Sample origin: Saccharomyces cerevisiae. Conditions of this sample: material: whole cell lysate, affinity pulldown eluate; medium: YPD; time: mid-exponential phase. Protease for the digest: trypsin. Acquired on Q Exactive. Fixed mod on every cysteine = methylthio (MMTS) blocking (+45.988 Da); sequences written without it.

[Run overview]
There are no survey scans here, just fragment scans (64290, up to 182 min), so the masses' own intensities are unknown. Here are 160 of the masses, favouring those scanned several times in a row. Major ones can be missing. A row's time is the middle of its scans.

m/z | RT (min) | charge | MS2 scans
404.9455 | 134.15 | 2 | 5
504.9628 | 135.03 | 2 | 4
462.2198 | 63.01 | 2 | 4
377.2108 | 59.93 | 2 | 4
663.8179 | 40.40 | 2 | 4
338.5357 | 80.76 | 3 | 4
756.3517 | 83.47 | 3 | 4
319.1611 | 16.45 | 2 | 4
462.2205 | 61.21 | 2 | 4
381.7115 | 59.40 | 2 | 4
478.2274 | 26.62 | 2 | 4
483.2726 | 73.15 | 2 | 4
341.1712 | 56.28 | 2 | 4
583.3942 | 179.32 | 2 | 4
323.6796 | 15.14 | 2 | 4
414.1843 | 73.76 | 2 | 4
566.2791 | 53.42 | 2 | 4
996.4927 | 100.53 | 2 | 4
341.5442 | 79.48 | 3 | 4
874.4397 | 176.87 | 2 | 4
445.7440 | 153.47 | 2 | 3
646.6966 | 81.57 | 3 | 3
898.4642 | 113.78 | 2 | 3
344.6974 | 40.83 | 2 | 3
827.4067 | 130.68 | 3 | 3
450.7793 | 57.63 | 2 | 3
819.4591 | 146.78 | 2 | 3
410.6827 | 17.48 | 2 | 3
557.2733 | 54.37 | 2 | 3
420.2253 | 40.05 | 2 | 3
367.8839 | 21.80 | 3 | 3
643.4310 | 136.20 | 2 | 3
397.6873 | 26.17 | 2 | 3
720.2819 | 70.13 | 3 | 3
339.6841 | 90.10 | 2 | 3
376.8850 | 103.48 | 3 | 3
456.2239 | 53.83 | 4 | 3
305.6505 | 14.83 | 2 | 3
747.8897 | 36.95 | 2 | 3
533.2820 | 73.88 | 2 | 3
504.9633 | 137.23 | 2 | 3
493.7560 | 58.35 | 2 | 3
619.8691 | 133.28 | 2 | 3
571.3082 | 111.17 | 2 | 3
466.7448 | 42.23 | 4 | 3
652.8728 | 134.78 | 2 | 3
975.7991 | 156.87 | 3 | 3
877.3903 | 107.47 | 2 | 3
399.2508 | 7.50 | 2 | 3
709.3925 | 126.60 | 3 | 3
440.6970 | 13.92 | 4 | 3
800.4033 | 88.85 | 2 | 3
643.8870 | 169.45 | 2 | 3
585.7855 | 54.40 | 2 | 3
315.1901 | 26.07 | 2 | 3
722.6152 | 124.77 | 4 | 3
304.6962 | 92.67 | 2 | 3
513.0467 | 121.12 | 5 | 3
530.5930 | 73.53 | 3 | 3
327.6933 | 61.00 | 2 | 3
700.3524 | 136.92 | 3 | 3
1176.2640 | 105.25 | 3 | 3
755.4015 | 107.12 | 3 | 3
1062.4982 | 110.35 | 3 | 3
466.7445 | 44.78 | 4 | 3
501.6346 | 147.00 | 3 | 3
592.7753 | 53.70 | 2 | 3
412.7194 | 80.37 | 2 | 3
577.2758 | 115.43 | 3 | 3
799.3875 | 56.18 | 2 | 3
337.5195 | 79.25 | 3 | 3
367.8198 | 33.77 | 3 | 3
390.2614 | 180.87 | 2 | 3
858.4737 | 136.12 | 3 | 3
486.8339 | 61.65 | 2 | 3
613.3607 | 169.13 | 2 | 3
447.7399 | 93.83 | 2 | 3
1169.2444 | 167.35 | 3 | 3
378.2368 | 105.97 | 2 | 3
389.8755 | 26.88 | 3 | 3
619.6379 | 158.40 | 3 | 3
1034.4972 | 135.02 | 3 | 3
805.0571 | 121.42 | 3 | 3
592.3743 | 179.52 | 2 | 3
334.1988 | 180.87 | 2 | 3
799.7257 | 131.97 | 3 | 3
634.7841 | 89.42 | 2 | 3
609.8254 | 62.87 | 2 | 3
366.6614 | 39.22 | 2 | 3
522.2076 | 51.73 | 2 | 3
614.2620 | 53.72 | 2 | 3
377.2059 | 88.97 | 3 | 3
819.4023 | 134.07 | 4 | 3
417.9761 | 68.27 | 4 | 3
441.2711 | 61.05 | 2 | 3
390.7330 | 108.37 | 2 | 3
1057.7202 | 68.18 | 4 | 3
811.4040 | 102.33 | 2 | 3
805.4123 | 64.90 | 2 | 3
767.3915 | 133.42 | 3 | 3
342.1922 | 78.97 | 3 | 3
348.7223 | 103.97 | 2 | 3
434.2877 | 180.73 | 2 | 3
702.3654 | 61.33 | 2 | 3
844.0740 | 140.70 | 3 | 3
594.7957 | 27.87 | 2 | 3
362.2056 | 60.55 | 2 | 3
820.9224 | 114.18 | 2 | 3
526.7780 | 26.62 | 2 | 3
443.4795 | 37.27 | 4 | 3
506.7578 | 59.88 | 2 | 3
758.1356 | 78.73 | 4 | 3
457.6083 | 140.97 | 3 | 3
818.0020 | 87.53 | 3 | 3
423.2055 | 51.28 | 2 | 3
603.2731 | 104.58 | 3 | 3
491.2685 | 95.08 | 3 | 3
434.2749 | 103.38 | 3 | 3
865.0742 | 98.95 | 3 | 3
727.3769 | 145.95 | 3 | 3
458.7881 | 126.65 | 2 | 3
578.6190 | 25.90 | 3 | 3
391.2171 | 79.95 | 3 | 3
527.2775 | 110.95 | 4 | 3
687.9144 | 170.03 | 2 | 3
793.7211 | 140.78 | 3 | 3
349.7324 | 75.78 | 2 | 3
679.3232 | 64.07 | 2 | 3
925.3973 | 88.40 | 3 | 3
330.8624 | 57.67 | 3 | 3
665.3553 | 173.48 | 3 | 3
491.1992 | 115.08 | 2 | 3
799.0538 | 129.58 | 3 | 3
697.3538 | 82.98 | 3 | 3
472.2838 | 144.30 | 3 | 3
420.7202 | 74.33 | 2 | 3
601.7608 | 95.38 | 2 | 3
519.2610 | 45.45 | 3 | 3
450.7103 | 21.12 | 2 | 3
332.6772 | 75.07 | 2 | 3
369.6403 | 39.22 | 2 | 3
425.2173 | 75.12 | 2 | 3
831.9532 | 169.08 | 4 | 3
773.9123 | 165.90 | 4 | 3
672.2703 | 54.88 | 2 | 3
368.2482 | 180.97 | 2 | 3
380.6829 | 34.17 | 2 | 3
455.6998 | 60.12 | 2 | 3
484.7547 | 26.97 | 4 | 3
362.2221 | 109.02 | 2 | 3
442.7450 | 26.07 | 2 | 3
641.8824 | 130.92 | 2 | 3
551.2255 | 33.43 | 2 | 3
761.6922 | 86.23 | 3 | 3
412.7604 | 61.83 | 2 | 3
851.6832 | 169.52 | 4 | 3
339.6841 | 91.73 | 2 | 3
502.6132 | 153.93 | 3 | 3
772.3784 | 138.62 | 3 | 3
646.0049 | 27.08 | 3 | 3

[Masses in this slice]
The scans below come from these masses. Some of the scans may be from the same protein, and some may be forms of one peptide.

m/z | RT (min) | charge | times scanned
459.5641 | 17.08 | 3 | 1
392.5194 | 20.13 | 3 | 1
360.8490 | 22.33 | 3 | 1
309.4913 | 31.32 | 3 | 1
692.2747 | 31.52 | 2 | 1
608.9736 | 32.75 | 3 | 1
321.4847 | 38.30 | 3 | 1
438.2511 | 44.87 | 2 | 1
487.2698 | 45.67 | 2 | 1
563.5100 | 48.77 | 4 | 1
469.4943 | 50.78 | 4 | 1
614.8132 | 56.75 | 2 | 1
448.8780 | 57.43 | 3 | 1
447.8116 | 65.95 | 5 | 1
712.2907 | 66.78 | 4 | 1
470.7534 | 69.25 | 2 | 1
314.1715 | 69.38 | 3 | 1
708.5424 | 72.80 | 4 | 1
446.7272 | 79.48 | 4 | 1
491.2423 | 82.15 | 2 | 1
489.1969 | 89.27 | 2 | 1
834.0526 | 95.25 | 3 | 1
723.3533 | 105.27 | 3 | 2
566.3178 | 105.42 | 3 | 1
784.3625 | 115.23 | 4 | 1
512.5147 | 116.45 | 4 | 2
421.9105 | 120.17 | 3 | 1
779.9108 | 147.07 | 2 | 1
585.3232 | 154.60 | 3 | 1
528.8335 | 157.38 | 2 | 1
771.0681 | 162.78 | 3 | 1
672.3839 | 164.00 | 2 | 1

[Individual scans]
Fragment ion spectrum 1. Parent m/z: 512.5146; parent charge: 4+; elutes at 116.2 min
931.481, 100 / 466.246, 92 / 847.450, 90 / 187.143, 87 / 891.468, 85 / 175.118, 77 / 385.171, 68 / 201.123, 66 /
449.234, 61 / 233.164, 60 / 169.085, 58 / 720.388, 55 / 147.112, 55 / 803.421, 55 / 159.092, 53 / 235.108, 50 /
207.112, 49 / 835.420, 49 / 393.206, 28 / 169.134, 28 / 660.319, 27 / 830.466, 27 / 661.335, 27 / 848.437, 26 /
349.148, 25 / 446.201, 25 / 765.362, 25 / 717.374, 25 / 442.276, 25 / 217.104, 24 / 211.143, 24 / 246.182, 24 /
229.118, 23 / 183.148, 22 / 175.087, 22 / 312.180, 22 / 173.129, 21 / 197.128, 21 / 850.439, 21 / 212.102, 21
Marked peaks: 175.118 [y1], 312.180 [y2], 449.234 [y3], 720.388 [y6], 931.481 [y8], 466.246 [y8++], 235.108 [b2], 349.148 [b3], 446.201 [b4], 207.112 [a2]
Candidates:
  YANPLLDTLDPNGTIHHR 90%

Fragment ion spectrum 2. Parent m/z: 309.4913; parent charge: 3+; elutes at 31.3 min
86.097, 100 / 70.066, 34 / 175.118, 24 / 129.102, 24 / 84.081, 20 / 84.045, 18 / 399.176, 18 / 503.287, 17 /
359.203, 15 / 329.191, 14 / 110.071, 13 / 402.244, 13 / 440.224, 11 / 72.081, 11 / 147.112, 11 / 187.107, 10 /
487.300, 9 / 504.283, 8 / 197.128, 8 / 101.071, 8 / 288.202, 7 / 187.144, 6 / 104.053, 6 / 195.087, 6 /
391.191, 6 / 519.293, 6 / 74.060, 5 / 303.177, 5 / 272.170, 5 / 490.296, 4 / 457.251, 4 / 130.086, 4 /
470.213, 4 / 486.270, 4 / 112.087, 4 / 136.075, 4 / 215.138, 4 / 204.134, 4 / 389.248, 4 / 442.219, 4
Marked peaks: 175.118 [y1], 272.170 [y2], 329.191 [y3], 457.251 [y4], 195.087 [b2], 399.176 [b4], 470.213 [b5], 440.224 [y4-NH3], 442.219 [a5], 70.066 [imm(P)], 84.045 [imm(Q-NH3)], 101.071 [imm(Q)], 110.071 [imm(H)], 112.087 [imm(R-NH3)]
Candidates:
  HGFGAQGPR 99%

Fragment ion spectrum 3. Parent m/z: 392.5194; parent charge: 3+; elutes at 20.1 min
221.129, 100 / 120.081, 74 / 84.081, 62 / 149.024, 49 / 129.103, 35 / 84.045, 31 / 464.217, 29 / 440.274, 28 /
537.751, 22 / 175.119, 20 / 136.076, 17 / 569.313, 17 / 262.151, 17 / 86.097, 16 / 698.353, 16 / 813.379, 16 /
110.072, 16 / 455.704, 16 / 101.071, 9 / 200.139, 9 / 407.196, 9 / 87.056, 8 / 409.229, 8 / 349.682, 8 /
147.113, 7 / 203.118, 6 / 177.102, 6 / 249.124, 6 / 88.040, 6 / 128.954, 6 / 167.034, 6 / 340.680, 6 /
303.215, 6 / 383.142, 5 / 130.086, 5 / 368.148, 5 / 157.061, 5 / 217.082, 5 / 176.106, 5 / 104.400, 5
Marked peaks: 147.113 [y1], 303.215 [y2], 440.274 [y3], 569.313 [y4], 698.353 [y5], 349.682 [y5++], 813.379 [y6], 407.196 [y6++], 464.217 [y7++], 537.751 [y8++], 249.124 [b2], 129.103 [y1-H2O], 130.086 [y1-NH3], 340.680 [y5-H2O++], 455.704 [y7-NH3++], 221.129 [a2], 84.045 [imm(E-H2O)], 84.081 [imm(K-NH3)], 87.056 [imm(N)], 88.040 [imm(D)], 110.072 [imm(H)], 120.081 [imm(F)]
Candidates:
  TFNDEEHRK 99%

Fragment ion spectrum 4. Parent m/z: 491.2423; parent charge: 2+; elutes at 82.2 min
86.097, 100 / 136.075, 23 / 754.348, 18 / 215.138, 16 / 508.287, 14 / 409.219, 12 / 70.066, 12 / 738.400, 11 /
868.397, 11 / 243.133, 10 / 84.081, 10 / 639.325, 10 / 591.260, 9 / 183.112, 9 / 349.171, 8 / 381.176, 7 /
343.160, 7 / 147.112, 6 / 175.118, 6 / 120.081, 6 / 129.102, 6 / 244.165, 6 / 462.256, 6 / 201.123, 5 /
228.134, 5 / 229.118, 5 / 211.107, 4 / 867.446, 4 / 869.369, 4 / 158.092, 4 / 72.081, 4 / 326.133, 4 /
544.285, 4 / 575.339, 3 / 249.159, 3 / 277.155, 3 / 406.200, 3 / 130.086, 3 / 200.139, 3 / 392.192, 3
Marked peaks: 175.118 [y1], 409.219 [y3], 508.287 [y4], 639.325 [y5], 754.348 [y6], 868.397 [y7], 228.134 [b2], 343.160 [b3], 158.092 [y1-NH3], 392.192 [y3-NH3], 211.107 [b2-NH3], 326.133 [b3-NH3], 200.139 [a2], 72.081 [imm(V)], 86.097 [imm(L/I)], 120.081 [imm(F)]
Candidates:
  LNDMVSFR 90%
Likely co-fragmented peptide: IEYLLSDK, 2+, precursor 490.77. Ions: 147.112 [y1], 243.133 [b2], 349.171 [y3], 462.256 [y4], 575.339 [y5], 738.400 [y6], 867.446 [y7]

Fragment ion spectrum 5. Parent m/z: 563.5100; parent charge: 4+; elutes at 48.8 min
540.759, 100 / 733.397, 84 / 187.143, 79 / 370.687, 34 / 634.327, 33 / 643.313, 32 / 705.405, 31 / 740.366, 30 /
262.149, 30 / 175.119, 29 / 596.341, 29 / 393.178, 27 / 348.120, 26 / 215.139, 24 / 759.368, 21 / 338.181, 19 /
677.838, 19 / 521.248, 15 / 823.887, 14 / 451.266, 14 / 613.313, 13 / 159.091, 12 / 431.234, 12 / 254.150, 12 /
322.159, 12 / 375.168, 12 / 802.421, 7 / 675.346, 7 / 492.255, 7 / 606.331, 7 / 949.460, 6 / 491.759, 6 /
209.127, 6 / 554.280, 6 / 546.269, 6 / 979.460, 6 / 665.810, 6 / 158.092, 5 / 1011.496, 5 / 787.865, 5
Marked peaks: 175.119 [y1], 613.313 [y10++], 677.838 [y11++], 759.368 [y12++], 823.887 [y13++], 215.139 [b2], 158.092 [y1-NH3], 187.143 [a2]
Candidates:
  TIENM(+15.99)EYEGEHHASYLRR 90%

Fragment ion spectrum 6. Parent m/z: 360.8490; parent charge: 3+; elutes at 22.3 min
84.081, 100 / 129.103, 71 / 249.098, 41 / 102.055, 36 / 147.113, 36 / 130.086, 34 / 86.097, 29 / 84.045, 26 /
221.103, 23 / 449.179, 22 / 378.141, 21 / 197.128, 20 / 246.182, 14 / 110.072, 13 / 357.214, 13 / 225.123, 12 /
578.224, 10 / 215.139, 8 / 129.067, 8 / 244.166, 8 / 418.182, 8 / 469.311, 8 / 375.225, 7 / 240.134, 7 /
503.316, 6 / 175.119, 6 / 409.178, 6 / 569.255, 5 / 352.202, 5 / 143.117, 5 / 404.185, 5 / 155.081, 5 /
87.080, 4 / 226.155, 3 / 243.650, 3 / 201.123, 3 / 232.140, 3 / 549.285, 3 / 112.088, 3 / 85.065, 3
Marked peaks: 147.113 [y1], 246.182 [y2], 375.225 [y3], 503.316 [y4], 352.202 [y6++], 249.098 [b2], 378.141 [b3], 449.179 [b4], 578.224 [b5], 418.182 [b7++], 129.103 [y1-H2O], 130.086 [y1-NH3], 357.214 [y3-H2O], 243.650 [y4-NH3++], 409.178 [b7-H2O++], 84.045 [a1], 221.103 [a2], 84.081 [imm(K-NH3)], 102.055 [imm(E)], 110.072 [imm(H)]
Candidates:
  (-17.03)-QHEAEKEVK 99%

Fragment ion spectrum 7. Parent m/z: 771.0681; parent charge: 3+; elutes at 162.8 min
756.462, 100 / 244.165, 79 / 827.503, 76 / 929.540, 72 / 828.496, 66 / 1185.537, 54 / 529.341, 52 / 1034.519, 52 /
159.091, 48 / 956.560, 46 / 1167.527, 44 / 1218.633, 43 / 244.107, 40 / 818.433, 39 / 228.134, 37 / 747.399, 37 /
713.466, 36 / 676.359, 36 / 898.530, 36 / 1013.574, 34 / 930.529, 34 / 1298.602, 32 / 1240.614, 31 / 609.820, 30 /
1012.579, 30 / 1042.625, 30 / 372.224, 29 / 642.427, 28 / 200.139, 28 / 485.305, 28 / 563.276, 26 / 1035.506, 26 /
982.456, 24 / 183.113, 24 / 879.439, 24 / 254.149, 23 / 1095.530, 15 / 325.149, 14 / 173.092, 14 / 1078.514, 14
Marked peaks: 244.165 [y2], 372.224 [y4], 485.305 [y5], 756.462 [y8], 827.503 [y9], 898.530 [y10], 1012.579 [y11], 244.107 [b2], 1185.537 [b10], 1298.602 [b11], 1167.527 [b10-H2O], 159.091 [imm(W)], 1013.574 [y11 13C]
Candidates:
  GWVNEHIDSFINAAGTLLGAPK via the M+1 peak 90%

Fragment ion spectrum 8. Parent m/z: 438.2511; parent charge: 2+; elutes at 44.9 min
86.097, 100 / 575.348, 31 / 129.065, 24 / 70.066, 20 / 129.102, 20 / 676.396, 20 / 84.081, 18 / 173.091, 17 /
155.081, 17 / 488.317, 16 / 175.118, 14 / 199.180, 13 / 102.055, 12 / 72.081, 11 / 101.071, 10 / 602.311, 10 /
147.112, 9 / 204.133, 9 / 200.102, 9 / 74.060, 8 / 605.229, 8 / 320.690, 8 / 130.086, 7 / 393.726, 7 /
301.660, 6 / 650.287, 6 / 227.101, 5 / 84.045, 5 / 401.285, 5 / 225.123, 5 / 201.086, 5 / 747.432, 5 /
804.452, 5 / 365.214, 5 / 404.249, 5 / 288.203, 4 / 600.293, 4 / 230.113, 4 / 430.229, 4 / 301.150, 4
Marked peaks: 175.118 [y1], 288.203 [y2], 401.285 [y3], 488.317 [y4], 575.348 [y5], 676.396 [y6], 747.432 [y7], 804.452 [y8], 129.065 [b2], 200.102 [b3], 301.150 [b4], 365.214 [y7-H2O++], 393.726 [y8-H2O++], 101.071 [a2], 155.081 [AT-H2O internal], 173.091 [AT internal], 230.113 [GAT internal], 74.060 [imm(T)], 86.097 [imm(L/I)]
Candidates:
  AGATSSIIR 99%

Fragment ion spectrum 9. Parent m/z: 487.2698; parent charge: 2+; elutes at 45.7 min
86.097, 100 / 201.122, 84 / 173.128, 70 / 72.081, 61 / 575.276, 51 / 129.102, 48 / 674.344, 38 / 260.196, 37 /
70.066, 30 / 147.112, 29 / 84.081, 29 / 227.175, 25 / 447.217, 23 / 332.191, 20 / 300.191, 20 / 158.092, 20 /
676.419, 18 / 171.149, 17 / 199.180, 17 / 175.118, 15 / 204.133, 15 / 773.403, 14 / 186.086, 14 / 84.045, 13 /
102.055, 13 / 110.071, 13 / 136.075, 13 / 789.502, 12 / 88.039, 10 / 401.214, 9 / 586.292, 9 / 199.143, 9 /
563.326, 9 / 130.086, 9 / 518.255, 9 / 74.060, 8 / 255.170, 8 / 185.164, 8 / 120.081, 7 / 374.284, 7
Marked peaks: 147.112 [y1], 204.133 [y2], 332.191 [y4], 447.217 [y5], 518.255 [y6], 575.276 [y7], 674.344 [y8], 201.122 [b2], 300.191 [b3], 129.102 [y1-H2O], 130.086 [y1-NH3], 173.128 [a2], 171.149 [VV-CO internal], 186.086 [GAG internal], 199.143 [VV internal], 72.081 [imm(V)], 84.081 [imm(K-NH3)], 86.097 [imm(L/I)]
Candidates:
  SLVVGAN(+0.98)GAGK 99%

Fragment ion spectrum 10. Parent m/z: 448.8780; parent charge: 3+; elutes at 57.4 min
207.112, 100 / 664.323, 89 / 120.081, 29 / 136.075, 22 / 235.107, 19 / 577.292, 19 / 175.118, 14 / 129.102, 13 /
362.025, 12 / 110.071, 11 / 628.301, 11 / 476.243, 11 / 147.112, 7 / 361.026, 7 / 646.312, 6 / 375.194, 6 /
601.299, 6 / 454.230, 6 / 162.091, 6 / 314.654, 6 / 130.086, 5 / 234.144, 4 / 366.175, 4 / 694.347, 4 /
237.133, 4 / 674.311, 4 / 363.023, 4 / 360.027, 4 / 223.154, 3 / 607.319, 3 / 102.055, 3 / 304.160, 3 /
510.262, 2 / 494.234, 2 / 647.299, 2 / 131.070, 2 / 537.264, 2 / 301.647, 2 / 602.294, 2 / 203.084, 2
Marked peaks: 147.112 [y1], 234.144 [y2], 454.230 [y4], 601.299 [y5], 237.133 [b2], 366.175 [b3], 494.234 [b4], 129.102 [y1-H2O], 130.086 [y1-NH3], 102.055 [imm(E)], 110.071 [imm(H)], 120.081 [imm(F)], 136.075 [imm(Y)]
Candidates:
  VHEQYSFGYSK 99%

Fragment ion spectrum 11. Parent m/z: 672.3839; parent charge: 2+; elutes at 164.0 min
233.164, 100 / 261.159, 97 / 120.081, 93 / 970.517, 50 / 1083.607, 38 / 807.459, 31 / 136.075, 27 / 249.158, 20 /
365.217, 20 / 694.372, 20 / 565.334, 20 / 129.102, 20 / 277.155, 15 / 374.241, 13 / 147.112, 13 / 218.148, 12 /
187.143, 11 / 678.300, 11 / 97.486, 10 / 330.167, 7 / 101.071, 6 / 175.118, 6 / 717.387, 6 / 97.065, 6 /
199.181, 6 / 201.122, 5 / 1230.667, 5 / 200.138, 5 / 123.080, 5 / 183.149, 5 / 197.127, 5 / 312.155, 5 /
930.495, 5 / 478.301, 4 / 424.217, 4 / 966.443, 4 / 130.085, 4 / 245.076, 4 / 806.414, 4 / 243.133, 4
Marked peaks: 147.112 [y1], 218.148 [y2], 365.217 [y3], 478.301 [y4], 565.334 [y5], 694.372 [y6], 807.459 [y7], 970.517 [y8], 1083.607 [y9], 1230.667 [y10], 261.159 [b2], 374.241 [b3], 129.102 [y1-H2O], 130.085 [y1-NH3], 200.138 [y2-H2O], 201.122 [y2-NH3], 233.164 [a2], 243.133 [LE internal], 249.158 [LY-CO internal], 277.155 [LY internal], 312.155 [LES-H2O internal], 330.167 [LES internal], 120.081 [imm(F)], 136.075 [imm(Y)]
Candidates:
  IFLYLESLFAK 99%

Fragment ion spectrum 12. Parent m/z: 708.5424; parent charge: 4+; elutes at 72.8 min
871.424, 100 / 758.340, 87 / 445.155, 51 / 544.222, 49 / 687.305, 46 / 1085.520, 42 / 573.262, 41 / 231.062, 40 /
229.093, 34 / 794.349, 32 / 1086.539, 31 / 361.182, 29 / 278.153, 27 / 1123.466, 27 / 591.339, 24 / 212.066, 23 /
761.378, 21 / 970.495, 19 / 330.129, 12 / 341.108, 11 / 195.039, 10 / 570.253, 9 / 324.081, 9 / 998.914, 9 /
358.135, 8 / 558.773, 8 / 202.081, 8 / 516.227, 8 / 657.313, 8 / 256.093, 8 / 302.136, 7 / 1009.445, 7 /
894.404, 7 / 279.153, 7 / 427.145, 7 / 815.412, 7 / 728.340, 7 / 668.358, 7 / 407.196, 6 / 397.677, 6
Marked peaks: 278.153 [y2], 407.196 [y3], 570.253 [y4], 794.349 [y6], 397.677 [y6++], 1123.466 [y9], 998.914 [y16++], 229.093 [b2], 358.135 [b3], 212.066 [b2-NH3], 341.108 [b3-NH3], 302.136 [DVS internal], 330.129 [DDV internal]
Candidates:
  NNEGSSNMNM(+15.99)NRNDLDDVSHYEMK via the M+1 peak 55%
  NNEGSSNM(+15.99)NMNRNDLDDVSHYEMK via the M+1 peak 30%
  none of these 15%
Too few site-determining ions to place the modification firmly.

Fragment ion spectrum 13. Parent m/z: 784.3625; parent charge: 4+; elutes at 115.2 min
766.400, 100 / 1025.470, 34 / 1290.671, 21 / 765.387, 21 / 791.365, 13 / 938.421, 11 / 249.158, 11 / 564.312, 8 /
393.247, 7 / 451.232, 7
Marked peaks: 791.365 [y7], 938.421 [y8], 1025.470 [y9], 451.232 [b4], 564.312 [b5]
Candidates:
  IAHELPNAYHDYLNDNDISFDGSHFTK via the M+1 peak 55%
  none of these 45%

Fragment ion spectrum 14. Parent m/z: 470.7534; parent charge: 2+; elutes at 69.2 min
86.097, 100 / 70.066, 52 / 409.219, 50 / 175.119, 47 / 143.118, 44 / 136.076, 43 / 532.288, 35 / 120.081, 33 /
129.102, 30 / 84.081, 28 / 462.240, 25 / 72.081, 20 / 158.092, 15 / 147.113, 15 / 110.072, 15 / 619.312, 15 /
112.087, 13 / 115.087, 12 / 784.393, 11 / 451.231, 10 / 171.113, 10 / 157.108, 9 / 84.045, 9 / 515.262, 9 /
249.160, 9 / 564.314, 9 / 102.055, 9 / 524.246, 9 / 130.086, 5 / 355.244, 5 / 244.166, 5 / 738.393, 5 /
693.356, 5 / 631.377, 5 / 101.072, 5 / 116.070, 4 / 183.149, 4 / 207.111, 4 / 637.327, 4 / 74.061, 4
Marked peaks: 175.119 [y1], 409.219 [y3], 524.246 [y4], 637.327 [y5], 784.393 [y6], 532.288 [b4], 619.312 [b5], 157.108 [y1-H2O], 158.092 [y1-NH3], 515.262 [b4-NH3], 462.240 [parent-NH3++], 86.097 [imm(L/I)], 112.087 [imm(R-NH3)], 120.081 [imm(F)]
Candidates:
  RFIDSFR 99%

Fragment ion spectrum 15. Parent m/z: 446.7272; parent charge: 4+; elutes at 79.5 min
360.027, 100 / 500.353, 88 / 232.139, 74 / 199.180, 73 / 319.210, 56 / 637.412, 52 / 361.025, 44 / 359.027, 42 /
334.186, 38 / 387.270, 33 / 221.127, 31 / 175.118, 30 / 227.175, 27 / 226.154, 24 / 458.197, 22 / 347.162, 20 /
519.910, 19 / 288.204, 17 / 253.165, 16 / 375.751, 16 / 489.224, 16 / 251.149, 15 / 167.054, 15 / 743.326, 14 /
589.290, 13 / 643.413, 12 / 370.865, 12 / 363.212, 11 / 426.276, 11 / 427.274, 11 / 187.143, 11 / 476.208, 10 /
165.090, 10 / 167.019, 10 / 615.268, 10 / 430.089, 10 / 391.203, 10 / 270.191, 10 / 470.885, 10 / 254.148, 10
Marked peaks: none made
Candidates: not identified

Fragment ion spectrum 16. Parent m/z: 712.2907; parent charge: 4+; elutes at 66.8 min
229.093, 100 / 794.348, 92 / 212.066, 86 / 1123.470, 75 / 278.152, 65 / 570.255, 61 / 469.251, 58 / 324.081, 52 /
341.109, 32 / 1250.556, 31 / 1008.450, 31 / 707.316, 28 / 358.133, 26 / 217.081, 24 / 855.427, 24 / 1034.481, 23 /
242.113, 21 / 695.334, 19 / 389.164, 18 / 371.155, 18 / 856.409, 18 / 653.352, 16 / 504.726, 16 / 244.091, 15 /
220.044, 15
Marked peaks: 278.152 [y2], 570.255 [y4], 707.316 [y5], 794.348 [y6], 1008.450 [y8], 504.726 [y8++], 1123.470 [y9], 229.093 [b2], 358.133 [b3], 389.164 [y6-NH3++], 212.066 [b2-NH3], 341.109 [b3-NH3], 244.091 [NE internal]
Candidates:
  NNEGSSNM(+15.99)NM(+15.99)NRNDLDDVSHYEMK 90%

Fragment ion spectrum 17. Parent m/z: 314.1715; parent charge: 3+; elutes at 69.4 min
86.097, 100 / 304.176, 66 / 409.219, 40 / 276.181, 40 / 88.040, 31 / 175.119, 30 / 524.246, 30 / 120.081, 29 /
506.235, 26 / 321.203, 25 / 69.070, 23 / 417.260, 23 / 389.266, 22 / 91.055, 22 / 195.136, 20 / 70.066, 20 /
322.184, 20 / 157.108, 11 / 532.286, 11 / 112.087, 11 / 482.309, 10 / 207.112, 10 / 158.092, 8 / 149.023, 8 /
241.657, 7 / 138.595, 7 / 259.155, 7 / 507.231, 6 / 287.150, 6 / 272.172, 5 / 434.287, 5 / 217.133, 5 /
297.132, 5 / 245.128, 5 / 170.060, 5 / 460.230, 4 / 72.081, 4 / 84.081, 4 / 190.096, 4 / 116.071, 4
Same neutral mass as scan 14, at another charge and at about the same time. Recurring here: that scan's b4, y1, y3 and y4.
Marked peaks: 175.119 [y1], 322.184 [y2], 409.219 [y3], 524.246 [y4], 304.176 [b2], 417.260 [b3], 532.286 [b4], 157.108 [y1-H2O], 158.092 [y1-NH3], 506.235 [y4-H2O], 287.150 [b2-NH3], 276.181 [a2], 389.266 [a3], 86.097 [imm(L/I)], 88.040 [imm(D)], 112.087 [imm(R-NH3)], 120.081 [imm(F)]
Candidates:
  RFIDSFR 99%

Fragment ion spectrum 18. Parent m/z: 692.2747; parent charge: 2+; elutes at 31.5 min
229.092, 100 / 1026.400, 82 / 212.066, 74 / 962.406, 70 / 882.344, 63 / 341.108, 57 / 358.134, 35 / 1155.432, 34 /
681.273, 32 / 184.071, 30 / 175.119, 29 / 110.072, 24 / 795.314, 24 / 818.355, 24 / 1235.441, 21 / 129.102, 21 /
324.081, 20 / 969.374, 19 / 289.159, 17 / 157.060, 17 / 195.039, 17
Marked peaks: 175.119 [y1], 289.159 [y2], 681.273 [y5], 795.314 [y6], 882.344 [y7], 969.374 [y8], 1026.400 [y9], 1155.432 [y10], 229.092 [b2], 358.134 [b3], 962.406 [y9-CH4SO], 212.066 [b2-NH3], 341.108 [b3-NH3]
Candidates:
  NNEGSSNM(+15.99)NMNR 55%
  NNEGSSNMNM(+15.99)NR 40%
Too few site-determining ions to place the modification firmly.

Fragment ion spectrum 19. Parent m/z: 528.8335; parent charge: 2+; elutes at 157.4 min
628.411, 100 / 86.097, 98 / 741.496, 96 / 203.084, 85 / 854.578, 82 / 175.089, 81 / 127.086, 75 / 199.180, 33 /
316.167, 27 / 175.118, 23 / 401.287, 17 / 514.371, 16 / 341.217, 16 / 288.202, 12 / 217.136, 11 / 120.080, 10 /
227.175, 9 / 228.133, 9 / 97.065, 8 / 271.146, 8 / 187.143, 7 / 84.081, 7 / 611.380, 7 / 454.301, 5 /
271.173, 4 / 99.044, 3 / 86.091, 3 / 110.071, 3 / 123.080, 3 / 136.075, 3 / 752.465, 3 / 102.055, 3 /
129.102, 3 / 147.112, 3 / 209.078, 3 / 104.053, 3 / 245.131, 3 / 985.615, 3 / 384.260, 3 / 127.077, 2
Marked peaks: 175.118 [y1], 288.202 [y2], 401.287 [y3], 514.371 [y4], 628.411 [y5], 741.496 [y6], 854.578 [y7], 985.615 [y8], 203.084 [b2], 316.167 [b3], 271.173 [y2-NH3], 384.260 [y3-NH3], 611.380 [y5-NH3], 175.089 [a2], 199.180 [LI-CO internal], 217.136 [ML-CO internal], 227.175 [LI internal], 228.133 [IN internal], 245.131 [ML internal], 341.217 [LIN internal], 454.301 [LINL internal], 86.097 [imm(L/I)], 104.053 [imm(M)]
Candidates:
  AMLINLILR 99%

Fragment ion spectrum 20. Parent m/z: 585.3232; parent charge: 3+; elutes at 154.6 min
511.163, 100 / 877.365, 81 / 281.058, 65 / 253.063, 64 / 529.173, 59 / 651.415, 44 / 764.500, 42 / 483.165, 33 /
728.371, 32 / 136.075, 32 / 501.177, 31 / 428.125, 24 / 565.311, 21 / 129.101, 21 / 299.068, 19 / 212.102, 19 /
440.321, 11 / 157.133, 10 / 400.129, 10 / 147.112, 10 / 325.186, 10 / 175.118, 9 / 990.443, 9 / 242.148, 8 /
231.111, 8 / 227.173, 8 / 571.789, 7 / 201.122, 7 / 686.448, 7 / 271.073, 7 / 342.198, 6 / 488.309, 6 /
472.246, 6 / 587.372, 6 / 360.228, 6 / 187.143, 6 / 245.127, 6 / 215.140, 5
Marked peaks: 175.118 [y1], 565.311 [y4], 728.371 [y5], 877.365 [y6], 990.443 [y7], 440.321 [b4], 651.415 [b6], 764.500 [b7], 325.186 [IPN internal], 136.075 [imm(Y)]
Candidates:
  KVVIPNLLCYYNLR 99%

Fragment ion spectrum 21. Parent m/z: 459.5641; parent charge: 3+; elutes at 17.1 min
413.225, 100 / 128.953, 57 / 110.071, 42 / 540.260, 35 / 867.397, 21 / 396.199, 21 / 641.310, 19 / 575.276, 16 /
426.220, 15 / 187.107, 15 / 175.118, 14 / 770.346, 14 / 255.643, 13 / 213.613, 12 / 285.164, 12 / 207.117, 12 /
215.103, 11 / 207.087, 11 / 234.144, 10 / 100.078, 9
Marked peaks: 175.118 [y1], 426.220 [y3], 213.613 [y3++], 540.260 [y4], 641.310 [y5], 770.346 [y6], 867.397 [y7], 285.164 [b2], 413.225 [b3], 207.117 [b3++], 255.643 [b4++], 396.199 [b3-NH3], 110.071 [imm(H)]
Candidates:
  QRQPPETNHNR 99%

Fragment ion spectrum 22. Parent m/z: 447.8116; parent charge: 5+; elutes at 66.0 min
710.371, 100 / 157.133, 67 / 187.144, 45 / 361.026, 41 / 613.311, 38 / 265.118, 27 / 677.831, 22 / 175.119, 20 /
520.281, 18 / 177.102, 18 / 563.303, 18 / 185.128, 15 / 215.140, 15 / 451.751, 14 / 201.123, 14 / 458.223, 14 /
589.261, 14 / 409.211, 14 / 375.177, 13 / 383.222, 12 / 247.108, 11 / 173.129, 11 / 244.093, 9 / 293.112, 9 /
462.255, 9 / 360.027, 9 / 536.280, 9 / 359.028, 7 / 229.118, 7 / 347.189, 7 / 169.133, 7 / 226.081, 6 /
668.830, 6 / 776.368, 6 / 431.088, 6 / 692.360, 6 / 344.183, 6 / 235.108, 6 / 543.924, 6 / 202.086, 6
Compared with scan 5, this peptide measures about 15.99 Da lighter. The peaks in common include that scan's b2, y1, y10++ and y11++.
Marked peaks: 175.119 [y1], 383.222 [y6++], 451.751 [y7++], 520.281 [y8++], 347.189 [y8+++], 613.311 [y10++], 409.211 [y10+++], 677.831 [y11++], 215.140 [b2], 344.183 [b3], 458.223 [b4], 589.261 [b5], 668.830 [y11-H2O++], 187.144 [a2]
Candidates:
  TIENMEYEGEHHASYLRR 99%

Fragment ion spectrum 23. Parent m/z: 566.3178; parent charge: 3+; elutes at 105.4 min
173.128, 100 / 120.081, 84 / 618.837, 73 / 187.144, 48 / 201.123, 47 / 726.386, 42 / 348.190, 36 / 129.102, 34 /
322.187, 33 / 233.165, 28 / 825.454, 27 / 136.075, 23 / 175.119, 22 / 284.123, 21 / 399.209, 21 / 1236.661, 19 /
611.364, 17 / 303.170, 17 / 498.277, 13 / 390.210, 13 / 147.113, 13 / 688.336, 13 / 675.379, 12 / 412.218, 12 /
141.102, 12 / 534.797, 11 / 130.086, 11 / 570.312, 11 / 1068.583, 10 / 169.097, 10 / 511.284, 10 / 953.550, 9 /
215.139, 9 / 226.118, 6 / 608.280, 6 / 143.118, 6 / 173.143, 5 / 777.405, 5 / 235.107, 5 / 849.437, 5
Marked peaks: 175.119 [y1], 399.209 [y3], 498.277 [y4], 611.364 [y5], 726.386 [y6], 825.454 [y7], 953.550 [y8], 1068.583 [y9], 534.797 [y9++], 570.312 [y10++], 1236.661 [y11], 618.837 [y11++], 675.379 [y12++], 201.123 [b2], 348.190 [b3], 173.128 [a2], 141.102 [PA-CO internal], 169.097 [PA internal], 284.123 [PAD internal], 412.218 [PADK internal], 511.284 [PADKV internal], 120.081 [imm(F)]
Candidates:
  SLFIPADKVDLVSHR 99%

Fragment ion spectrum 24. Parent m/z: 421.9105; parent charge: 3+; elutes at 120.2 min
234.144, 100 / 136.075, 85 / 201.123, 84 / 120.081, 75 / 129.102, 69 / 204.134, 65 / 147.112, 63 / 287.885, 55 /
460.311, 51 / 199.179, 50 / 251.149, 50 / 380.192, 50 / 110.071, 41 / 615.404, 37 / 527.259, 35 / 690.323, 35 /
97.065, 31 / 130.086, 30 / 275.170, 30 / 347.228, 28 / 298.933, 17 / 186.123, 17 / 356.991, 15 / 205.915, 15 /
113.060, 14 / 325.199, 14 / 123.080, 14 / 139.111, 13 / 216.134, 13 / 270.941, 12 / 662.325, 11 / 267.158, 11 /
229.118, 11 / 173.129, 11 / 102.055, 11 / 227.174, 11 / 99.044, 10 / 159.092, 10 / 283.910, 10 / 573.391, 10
Marked peaks: 147.112 [y1], 234.144 [y2], 347.228 [y3], 460.311 [y4], 573.391 [y5], 251.149 [b2], 380.192 [b3], 527.259 [b4], 690.323 [b5], 129.102 [y1-H2O], 130.086 [y1-NH3], 216.134 [y2-H2O], 662.325 [a5], 173.129 [IS-CO internal], 199.179 [LL-CO internal], 201.123 [IS internal], 227.174 [LL internal], 102.055 [imm(E)], 110.071 [imm(H)], 120.081 [imm(F)], 136.075 [imm(Y)]
Candidates:
  LHEFYLLISK via the M+1 peak 99%

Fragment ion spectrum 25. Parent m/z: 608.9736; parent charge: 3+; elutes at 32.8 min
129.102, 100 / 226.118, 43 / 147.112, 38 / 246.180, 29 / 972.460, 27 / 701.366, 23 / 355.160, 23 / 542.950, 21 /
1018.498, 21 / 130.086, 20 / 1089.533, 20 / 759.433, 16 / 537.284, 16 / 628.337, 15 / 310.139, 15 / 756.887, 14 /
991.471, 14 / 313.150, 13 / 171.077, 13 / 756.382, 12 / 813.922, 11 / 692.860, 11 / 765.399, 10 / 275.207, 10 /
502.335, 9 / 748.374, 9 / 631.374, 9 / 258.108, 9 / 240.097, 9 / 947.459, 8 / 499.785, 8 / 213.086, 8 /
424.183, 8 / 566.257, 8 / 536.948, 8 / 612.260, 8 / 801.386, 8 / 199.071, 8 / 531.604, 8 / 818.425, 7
Marked peaks: 147.112 [y1], 275.207 [y2], 502.335 [y4], 631.374 [y5], 759.433 [y6], 701.366 [y11++], 765.399 [y12++], 813.922 [y13++], 542.950 [y13+++], 199.071 [b2], 424.183 [b4], 129.102 [y1-H2O], 130.086 [y1-NH3], 499.785 [y8-NH3++], 628.337 [y10-NH3++], 692.860 [y11-NH3++], 756.382 [y12-H2O++], 756.887 [y12-NH3++], 171.077 [a2], 313.150 [SPQ internal], 355.160 [PQE internal], 612.260 [PQEQE internal]
Candidates:
  (-17.03)-QSPQEQEQKQENLKK 99%
Likely co-fragmented peptide: KAAEEAGVTDVK, 2+, precursor 609.32. Ions: 246.180 [y2], 818.425 [y8], 947.459 [y9], 972.460 [b10], 1018.498 [y10], 1089.533 [y11]

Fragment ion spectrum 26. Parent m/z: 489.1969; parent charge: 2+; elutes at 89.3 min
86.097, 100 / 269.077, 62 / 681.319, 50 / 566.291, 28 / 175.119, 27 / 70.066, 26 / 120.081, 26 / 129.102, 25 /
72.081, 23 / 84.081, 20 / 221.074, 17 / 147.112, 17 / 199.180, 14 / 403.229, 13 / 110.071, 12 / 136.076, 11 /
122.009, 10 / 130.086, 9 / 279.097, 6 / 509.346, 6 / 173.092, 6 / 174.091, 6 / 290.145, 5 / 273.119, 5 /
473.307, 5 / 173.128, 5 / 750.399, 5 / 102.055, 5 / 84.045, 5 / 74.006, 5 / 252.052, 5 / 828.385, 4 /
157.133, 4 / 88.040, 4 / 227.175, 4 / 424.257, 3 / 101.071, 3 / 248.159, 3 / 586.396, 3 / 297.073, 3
Marked peaks: 175.119 [y1], 290.145 [y2], 403.229 [y3], 566.291 [y4], 681.319 [y5], 828.385 [y6], 297.073 [b2], 273.119 [y2-NH3], 122.009 [a1], 269.077 [a2], 279.097 [DY internal], 86.097 [imm(L/I)], 88.040 [imm(D)], 120.081 [imm(F)], 136.076 [imm(Y)]
Candidates:
  CFDYIDR 99%

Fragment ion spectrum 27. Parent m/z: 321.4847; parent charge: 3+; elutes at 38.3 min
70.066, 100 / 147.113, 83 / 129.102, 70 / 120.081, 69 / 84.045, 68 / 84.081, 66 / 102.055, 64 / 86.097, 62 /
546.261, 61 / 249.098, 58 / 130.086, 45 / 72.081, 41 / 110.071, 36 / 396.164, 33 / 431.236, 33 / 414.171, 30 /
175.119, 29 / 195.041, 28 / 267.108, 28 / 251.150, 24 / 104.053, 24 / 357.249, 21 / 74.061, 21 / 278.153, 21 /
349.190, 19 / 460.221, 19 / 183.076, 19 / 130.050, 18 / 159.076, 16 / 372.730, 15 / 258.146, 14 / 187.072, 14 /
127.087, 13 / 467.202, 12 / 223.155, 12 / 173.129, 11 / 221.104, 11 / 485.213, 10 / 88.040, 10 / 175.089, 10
Marked peaks: 147.113 [y1], 74.061 [y1++], 278.153 [y2], 349.190 [y3], 267.108 [b2], 485.213 [b4], 129.102 [y1-H2O], 130.086 [y1-NH3], 460.221 [y4-H2O], 249.098 [b2-H2O], 396.164 [b3-H2O], 467.202 [b4-H2O], 102.055 [a1], 84.045 [imm(E-H2O)], 84.081 [imm(K-NH3)], 104.053 [imm(M)], 110.071 [imm(H)], 120.081 [imm(F)]
Candidates:
  EHFAEAMK 99%

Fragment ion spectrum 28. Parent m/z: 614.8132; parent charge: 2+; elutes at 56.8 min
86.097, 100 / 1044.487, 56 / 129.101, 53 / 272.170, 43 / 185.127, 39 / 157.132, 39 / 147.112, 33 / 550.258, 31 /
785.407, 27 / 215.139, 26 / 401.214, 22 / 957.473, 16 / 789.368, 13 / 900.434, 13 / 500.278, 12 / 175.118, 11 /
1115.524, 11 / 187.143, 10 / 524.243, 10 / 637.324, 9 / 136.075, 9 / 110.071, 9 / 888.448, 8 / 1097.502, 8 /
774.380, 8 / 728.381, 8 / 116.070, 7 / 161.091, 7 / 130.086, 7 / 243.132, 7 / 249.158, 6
Marked peaks: 175.118 [y1], 272.170 [y2], 401.214 [y3], 500.278 [y4], 728.381 [y6], 785.407 [y7], 900.434 [y8], 1044.487 [y10], 1115.524 [y11], 185.127 [b2], 1097.502 [y11-H2O], 157.132 [a2], 86.097 [imm(L/I)]
Candidates:
  IASGN(+0.98)GDLVEPR 99%

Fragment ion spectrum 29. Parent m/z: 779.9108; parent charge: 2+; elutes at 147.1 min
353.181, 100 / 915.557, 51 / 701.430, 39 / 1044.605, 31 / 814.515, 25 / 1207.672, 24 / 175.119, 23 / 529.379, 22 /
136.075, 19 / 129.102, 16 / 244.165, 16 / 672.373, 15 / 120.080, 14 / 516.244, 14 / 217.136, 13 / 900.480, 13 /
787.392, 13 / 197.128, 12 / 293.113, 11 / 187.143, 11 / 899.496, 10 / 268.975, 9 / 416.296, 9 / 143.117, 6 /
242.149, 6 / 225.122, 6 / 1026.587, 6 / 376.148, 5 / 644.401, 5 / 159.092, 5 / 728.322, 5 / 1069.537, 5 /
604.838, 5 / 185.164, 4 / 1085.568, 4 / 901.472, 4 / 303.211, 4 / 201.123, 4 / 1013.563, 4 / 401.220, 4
Marked peaks: 244.165 [y2], 672.373 [y6], 899.496 [y9], 1085.568 [y10], 129.102 [y1-H2O], 217.136 [a2], 159.092 [imm(W)]
Candidates:
  MLQTWGGIPSMLPK 75%
  none of these 25%

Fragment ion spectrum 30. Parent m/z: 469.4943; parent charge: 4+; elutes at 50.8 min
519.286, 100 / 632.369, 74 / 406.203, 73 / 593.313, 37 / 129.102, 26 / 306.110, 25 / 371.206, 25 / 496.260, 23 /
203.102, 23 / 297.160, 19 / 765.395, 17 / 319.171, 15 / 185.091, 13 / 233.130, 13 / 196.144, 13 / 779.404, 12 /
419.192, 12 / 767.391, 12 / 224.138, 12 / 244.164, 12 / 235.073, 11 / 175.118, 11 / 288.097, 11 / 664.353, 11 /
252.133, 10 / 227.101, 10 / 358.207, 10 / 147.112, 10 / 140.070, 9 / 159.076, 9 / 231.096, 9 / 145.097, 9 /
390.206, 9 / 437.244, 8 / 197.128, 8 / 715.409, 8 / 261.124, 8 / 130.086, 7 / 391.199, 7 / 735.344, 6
Marked peaks: 175.118 [y1], 496.260 [y4], 593.313 [y5], 297.160 [y5++], 664.353 [y6], 765.395 [y7], 231.096 [b2], 203.102 [a2]
Candidates:
  TESVKPEPEITAPPHSR 90%

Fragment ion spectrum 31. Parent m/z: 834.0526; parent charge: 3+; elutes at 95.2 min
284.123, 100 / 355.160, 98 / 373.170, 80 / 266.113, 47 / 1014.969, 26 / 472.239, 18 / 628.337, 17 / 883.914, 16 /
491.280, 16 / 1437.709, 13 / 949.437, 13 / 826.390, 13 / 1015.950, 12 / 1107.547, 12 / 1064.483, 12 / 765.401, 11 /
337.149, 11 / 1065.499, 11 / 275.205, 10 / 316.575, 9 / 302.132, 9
Marked peaks: 275.205 [y2], 491.280 [y4], 628.337 [y5], 765.401 [y6], 1107.547 [y9], 1437.709 [y13], 826.390 [y15++], 883.914 [y16++], 949.437 [y17++], 1014.969 [y18++], 1064.483 [y19++], 302.132 [b3], 373.170 [b4], 472.239 [b5], 284.123 [b3-H2O], 355.160 [b4-H2O]
Candidates:
  (+42.01)-ASTAVMMDVDSSGVNDLHHSEKK 99%

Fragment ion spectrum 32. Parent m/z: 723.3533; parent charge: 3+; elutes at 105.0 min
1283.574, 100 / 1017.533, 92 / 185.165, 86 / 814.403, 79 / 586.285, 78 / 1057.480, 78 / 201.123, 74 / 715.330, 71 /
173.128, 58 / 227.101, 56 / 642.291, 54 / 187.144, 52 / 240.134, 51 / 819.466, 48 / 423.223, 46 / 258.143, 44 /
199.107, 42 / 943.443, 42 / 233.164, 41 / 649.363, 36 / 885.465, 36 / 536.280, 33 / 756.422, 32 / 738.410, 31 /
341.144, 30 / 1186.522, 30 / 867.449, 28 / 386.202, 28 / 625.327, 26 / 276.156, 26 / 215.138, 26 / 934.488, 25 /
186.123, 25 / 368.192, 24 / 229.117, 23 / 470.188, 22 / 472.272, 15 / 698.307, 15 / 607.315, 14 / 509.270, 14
Marked peaks: 276.156 [y2], 423.223 [y3], 586.285 [y4], 715.330 [y5], 814.403 [y6], 943.443 [y7], 1057.480 [y8], 1186.522 [y9], 1283.574 [y10], 642.291 [y10++], 258.143 [b2], 386.202 [b3], 756.422 [b7], 885.465 [b8], 698.307 [y5-NH3], 240.134 [b2-H2O], 368.192 [b3-H2O], 625.327 [b6-H2O], 738.410 [b7-H2O], 867.449 [b8-H2O], 173.128 [SI-CO internal], 199.107 [EP-CO internal], 201.123 [SI internal], 227.101 [EP internal], 229.117 [EV internal], 341.144 [PEN internal], 470.188 [EPEN internal]
Candidates:
  EKQIGSIEPENEVEYFEK 99%

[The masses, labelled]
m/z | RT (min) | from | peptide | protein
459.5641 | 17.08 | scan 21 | QRQPPETNHNR | PSR2
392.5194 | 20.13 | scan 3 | TFNDEEHRK | CTR86
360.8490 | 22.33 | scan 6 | (-17.03)-QHEAEKEVK | CDC48
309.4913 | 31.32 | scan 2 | HGFGAQGPR | ANP1
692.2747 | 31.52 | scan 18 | NNEGSSNM(+15.99)NMNR (site uncertain) | GNP1
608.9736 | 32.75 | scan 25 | (-17.03)-QSPQEQEQKQENLKK | GNP1
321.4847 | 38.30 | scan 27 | EHFAEAMK | CDC48
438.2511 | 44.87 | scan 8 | AGATSSIIR | QDR2
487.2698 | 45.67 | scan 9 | SLVVGAN(+0.98)GAGK | CAF16
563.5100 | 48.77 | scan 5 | TIENM(+15.99)EYEGEHHASYLRR | GNP1
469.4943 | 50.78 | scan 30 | TESVKPEPEITAPPHSR | QDR2
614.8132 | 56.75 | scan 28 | IASGN(+0.98)GDLVEPR | LRO1
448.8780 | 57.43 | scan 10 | VHEQYSFGYSK | LRO1
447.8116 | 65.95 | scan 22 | TIENMEYEGEHHASYLRR | GNP1
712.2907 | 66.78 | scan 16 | NNEGSSNM(+15.99)NM(+15.99)NRNDLDDVSHYEMK | GNP1
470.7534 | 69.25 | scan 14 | RFIDSFR | GNP1
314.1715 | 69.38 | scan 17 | RFIDSFR | GNP1
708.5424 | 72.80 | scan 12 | NNEGSSNMNM(+15.99)NRNDLDDVSHYEMK via the M+1 peak (site uncertain) | GNP1
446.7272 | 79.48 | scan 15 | not assigned | -
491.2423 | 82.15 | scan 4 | LNDMVSFR | PHO8
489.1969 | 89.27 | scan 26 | CFDYIDR | GNP1
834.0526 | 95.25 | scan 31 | (+42.01)-ASTAVMMDVDSSGVNDLHHSEKK | RPN3
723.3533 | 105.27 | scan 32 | EKQIGSIEPENEVEYFEK | GNP1
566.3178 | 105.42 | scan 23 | SLFIPADKVDLVSHR | GNP1
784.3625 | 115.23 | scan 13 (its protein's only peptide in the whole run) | IAHELPNAYHDYLNDNDISFDGSHFTK via the M+1 peak (uncertain) | ENV11, if the peptide is right (rests on one peptide)
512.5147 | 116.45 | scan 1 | YANPLLDTLDPNGTIHHR | PSR2
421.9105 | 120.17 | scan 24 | LHEFYLLISK via the M+1 peak | IRR1
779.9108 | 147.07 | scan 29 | MLQTWGGIPSMLPK (uncertain) | LRO1, if the peptide is right
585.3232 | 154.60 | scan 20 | KVVIPNLLCYYNLR | RPN3
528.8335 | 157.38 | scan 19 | AMLINLILR | RPN3
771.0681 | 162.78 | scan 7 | GWVNEHIDSFINAAGTLLGAPK via the M+1 peak | LRO1
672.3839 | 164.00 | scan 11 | IFLYLESLFAK | IRR1

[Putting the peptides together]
- Scans 1 and 21: 2 peptides of Probable phosphatase PSR2 (PSR2, Q07949). These scans cover residues 20-30 and 295-312 of its 397 residues.
- Scans 5, 12, 14, 16, 17, 18, 22, 23, 25, 26 and 32: 8 peptides of High-affinity glutamine permease (GNP1, P48813). These scans cover residues 11-34, 40-57, 62-85, 133-147, 472-478 and 616-630 of its 663 residues.
- Scans 6 and 27: 2 peptides of Cell division control protein 48 (CDC48, P25694). These scans cover residues 718-726 and 756-763 of its 835 residues.
- Scans 7, 10 and 28: 3 peptides of Phospholipid:diacylglycerol acyltransferase (LRO1, P40345). These scans cover residues 350-371, 483-493 and 634-645 of its 661 residues. Scan 29 may belong here too.
- Scans 8 and 30: 2 peptides of Quinidine resistance protein 2 (QDR2, P40474). These scans cover residues 2-10 and 38-54 of its 542 residues.
- Scans 11 and 24: 2 peptides of Cohesin subunit SCC3 (IRR1, P40541). These scans cover residues 212-221 and 978-988 of its 1150 residues.
- Scans 19, 20 and 31: 3 peptides of 26S proteasome regulatory subunit RPN3 (RPN3, P40016). These scans cover residues 2-24, 161-174 and 231-239 of its 523 residues.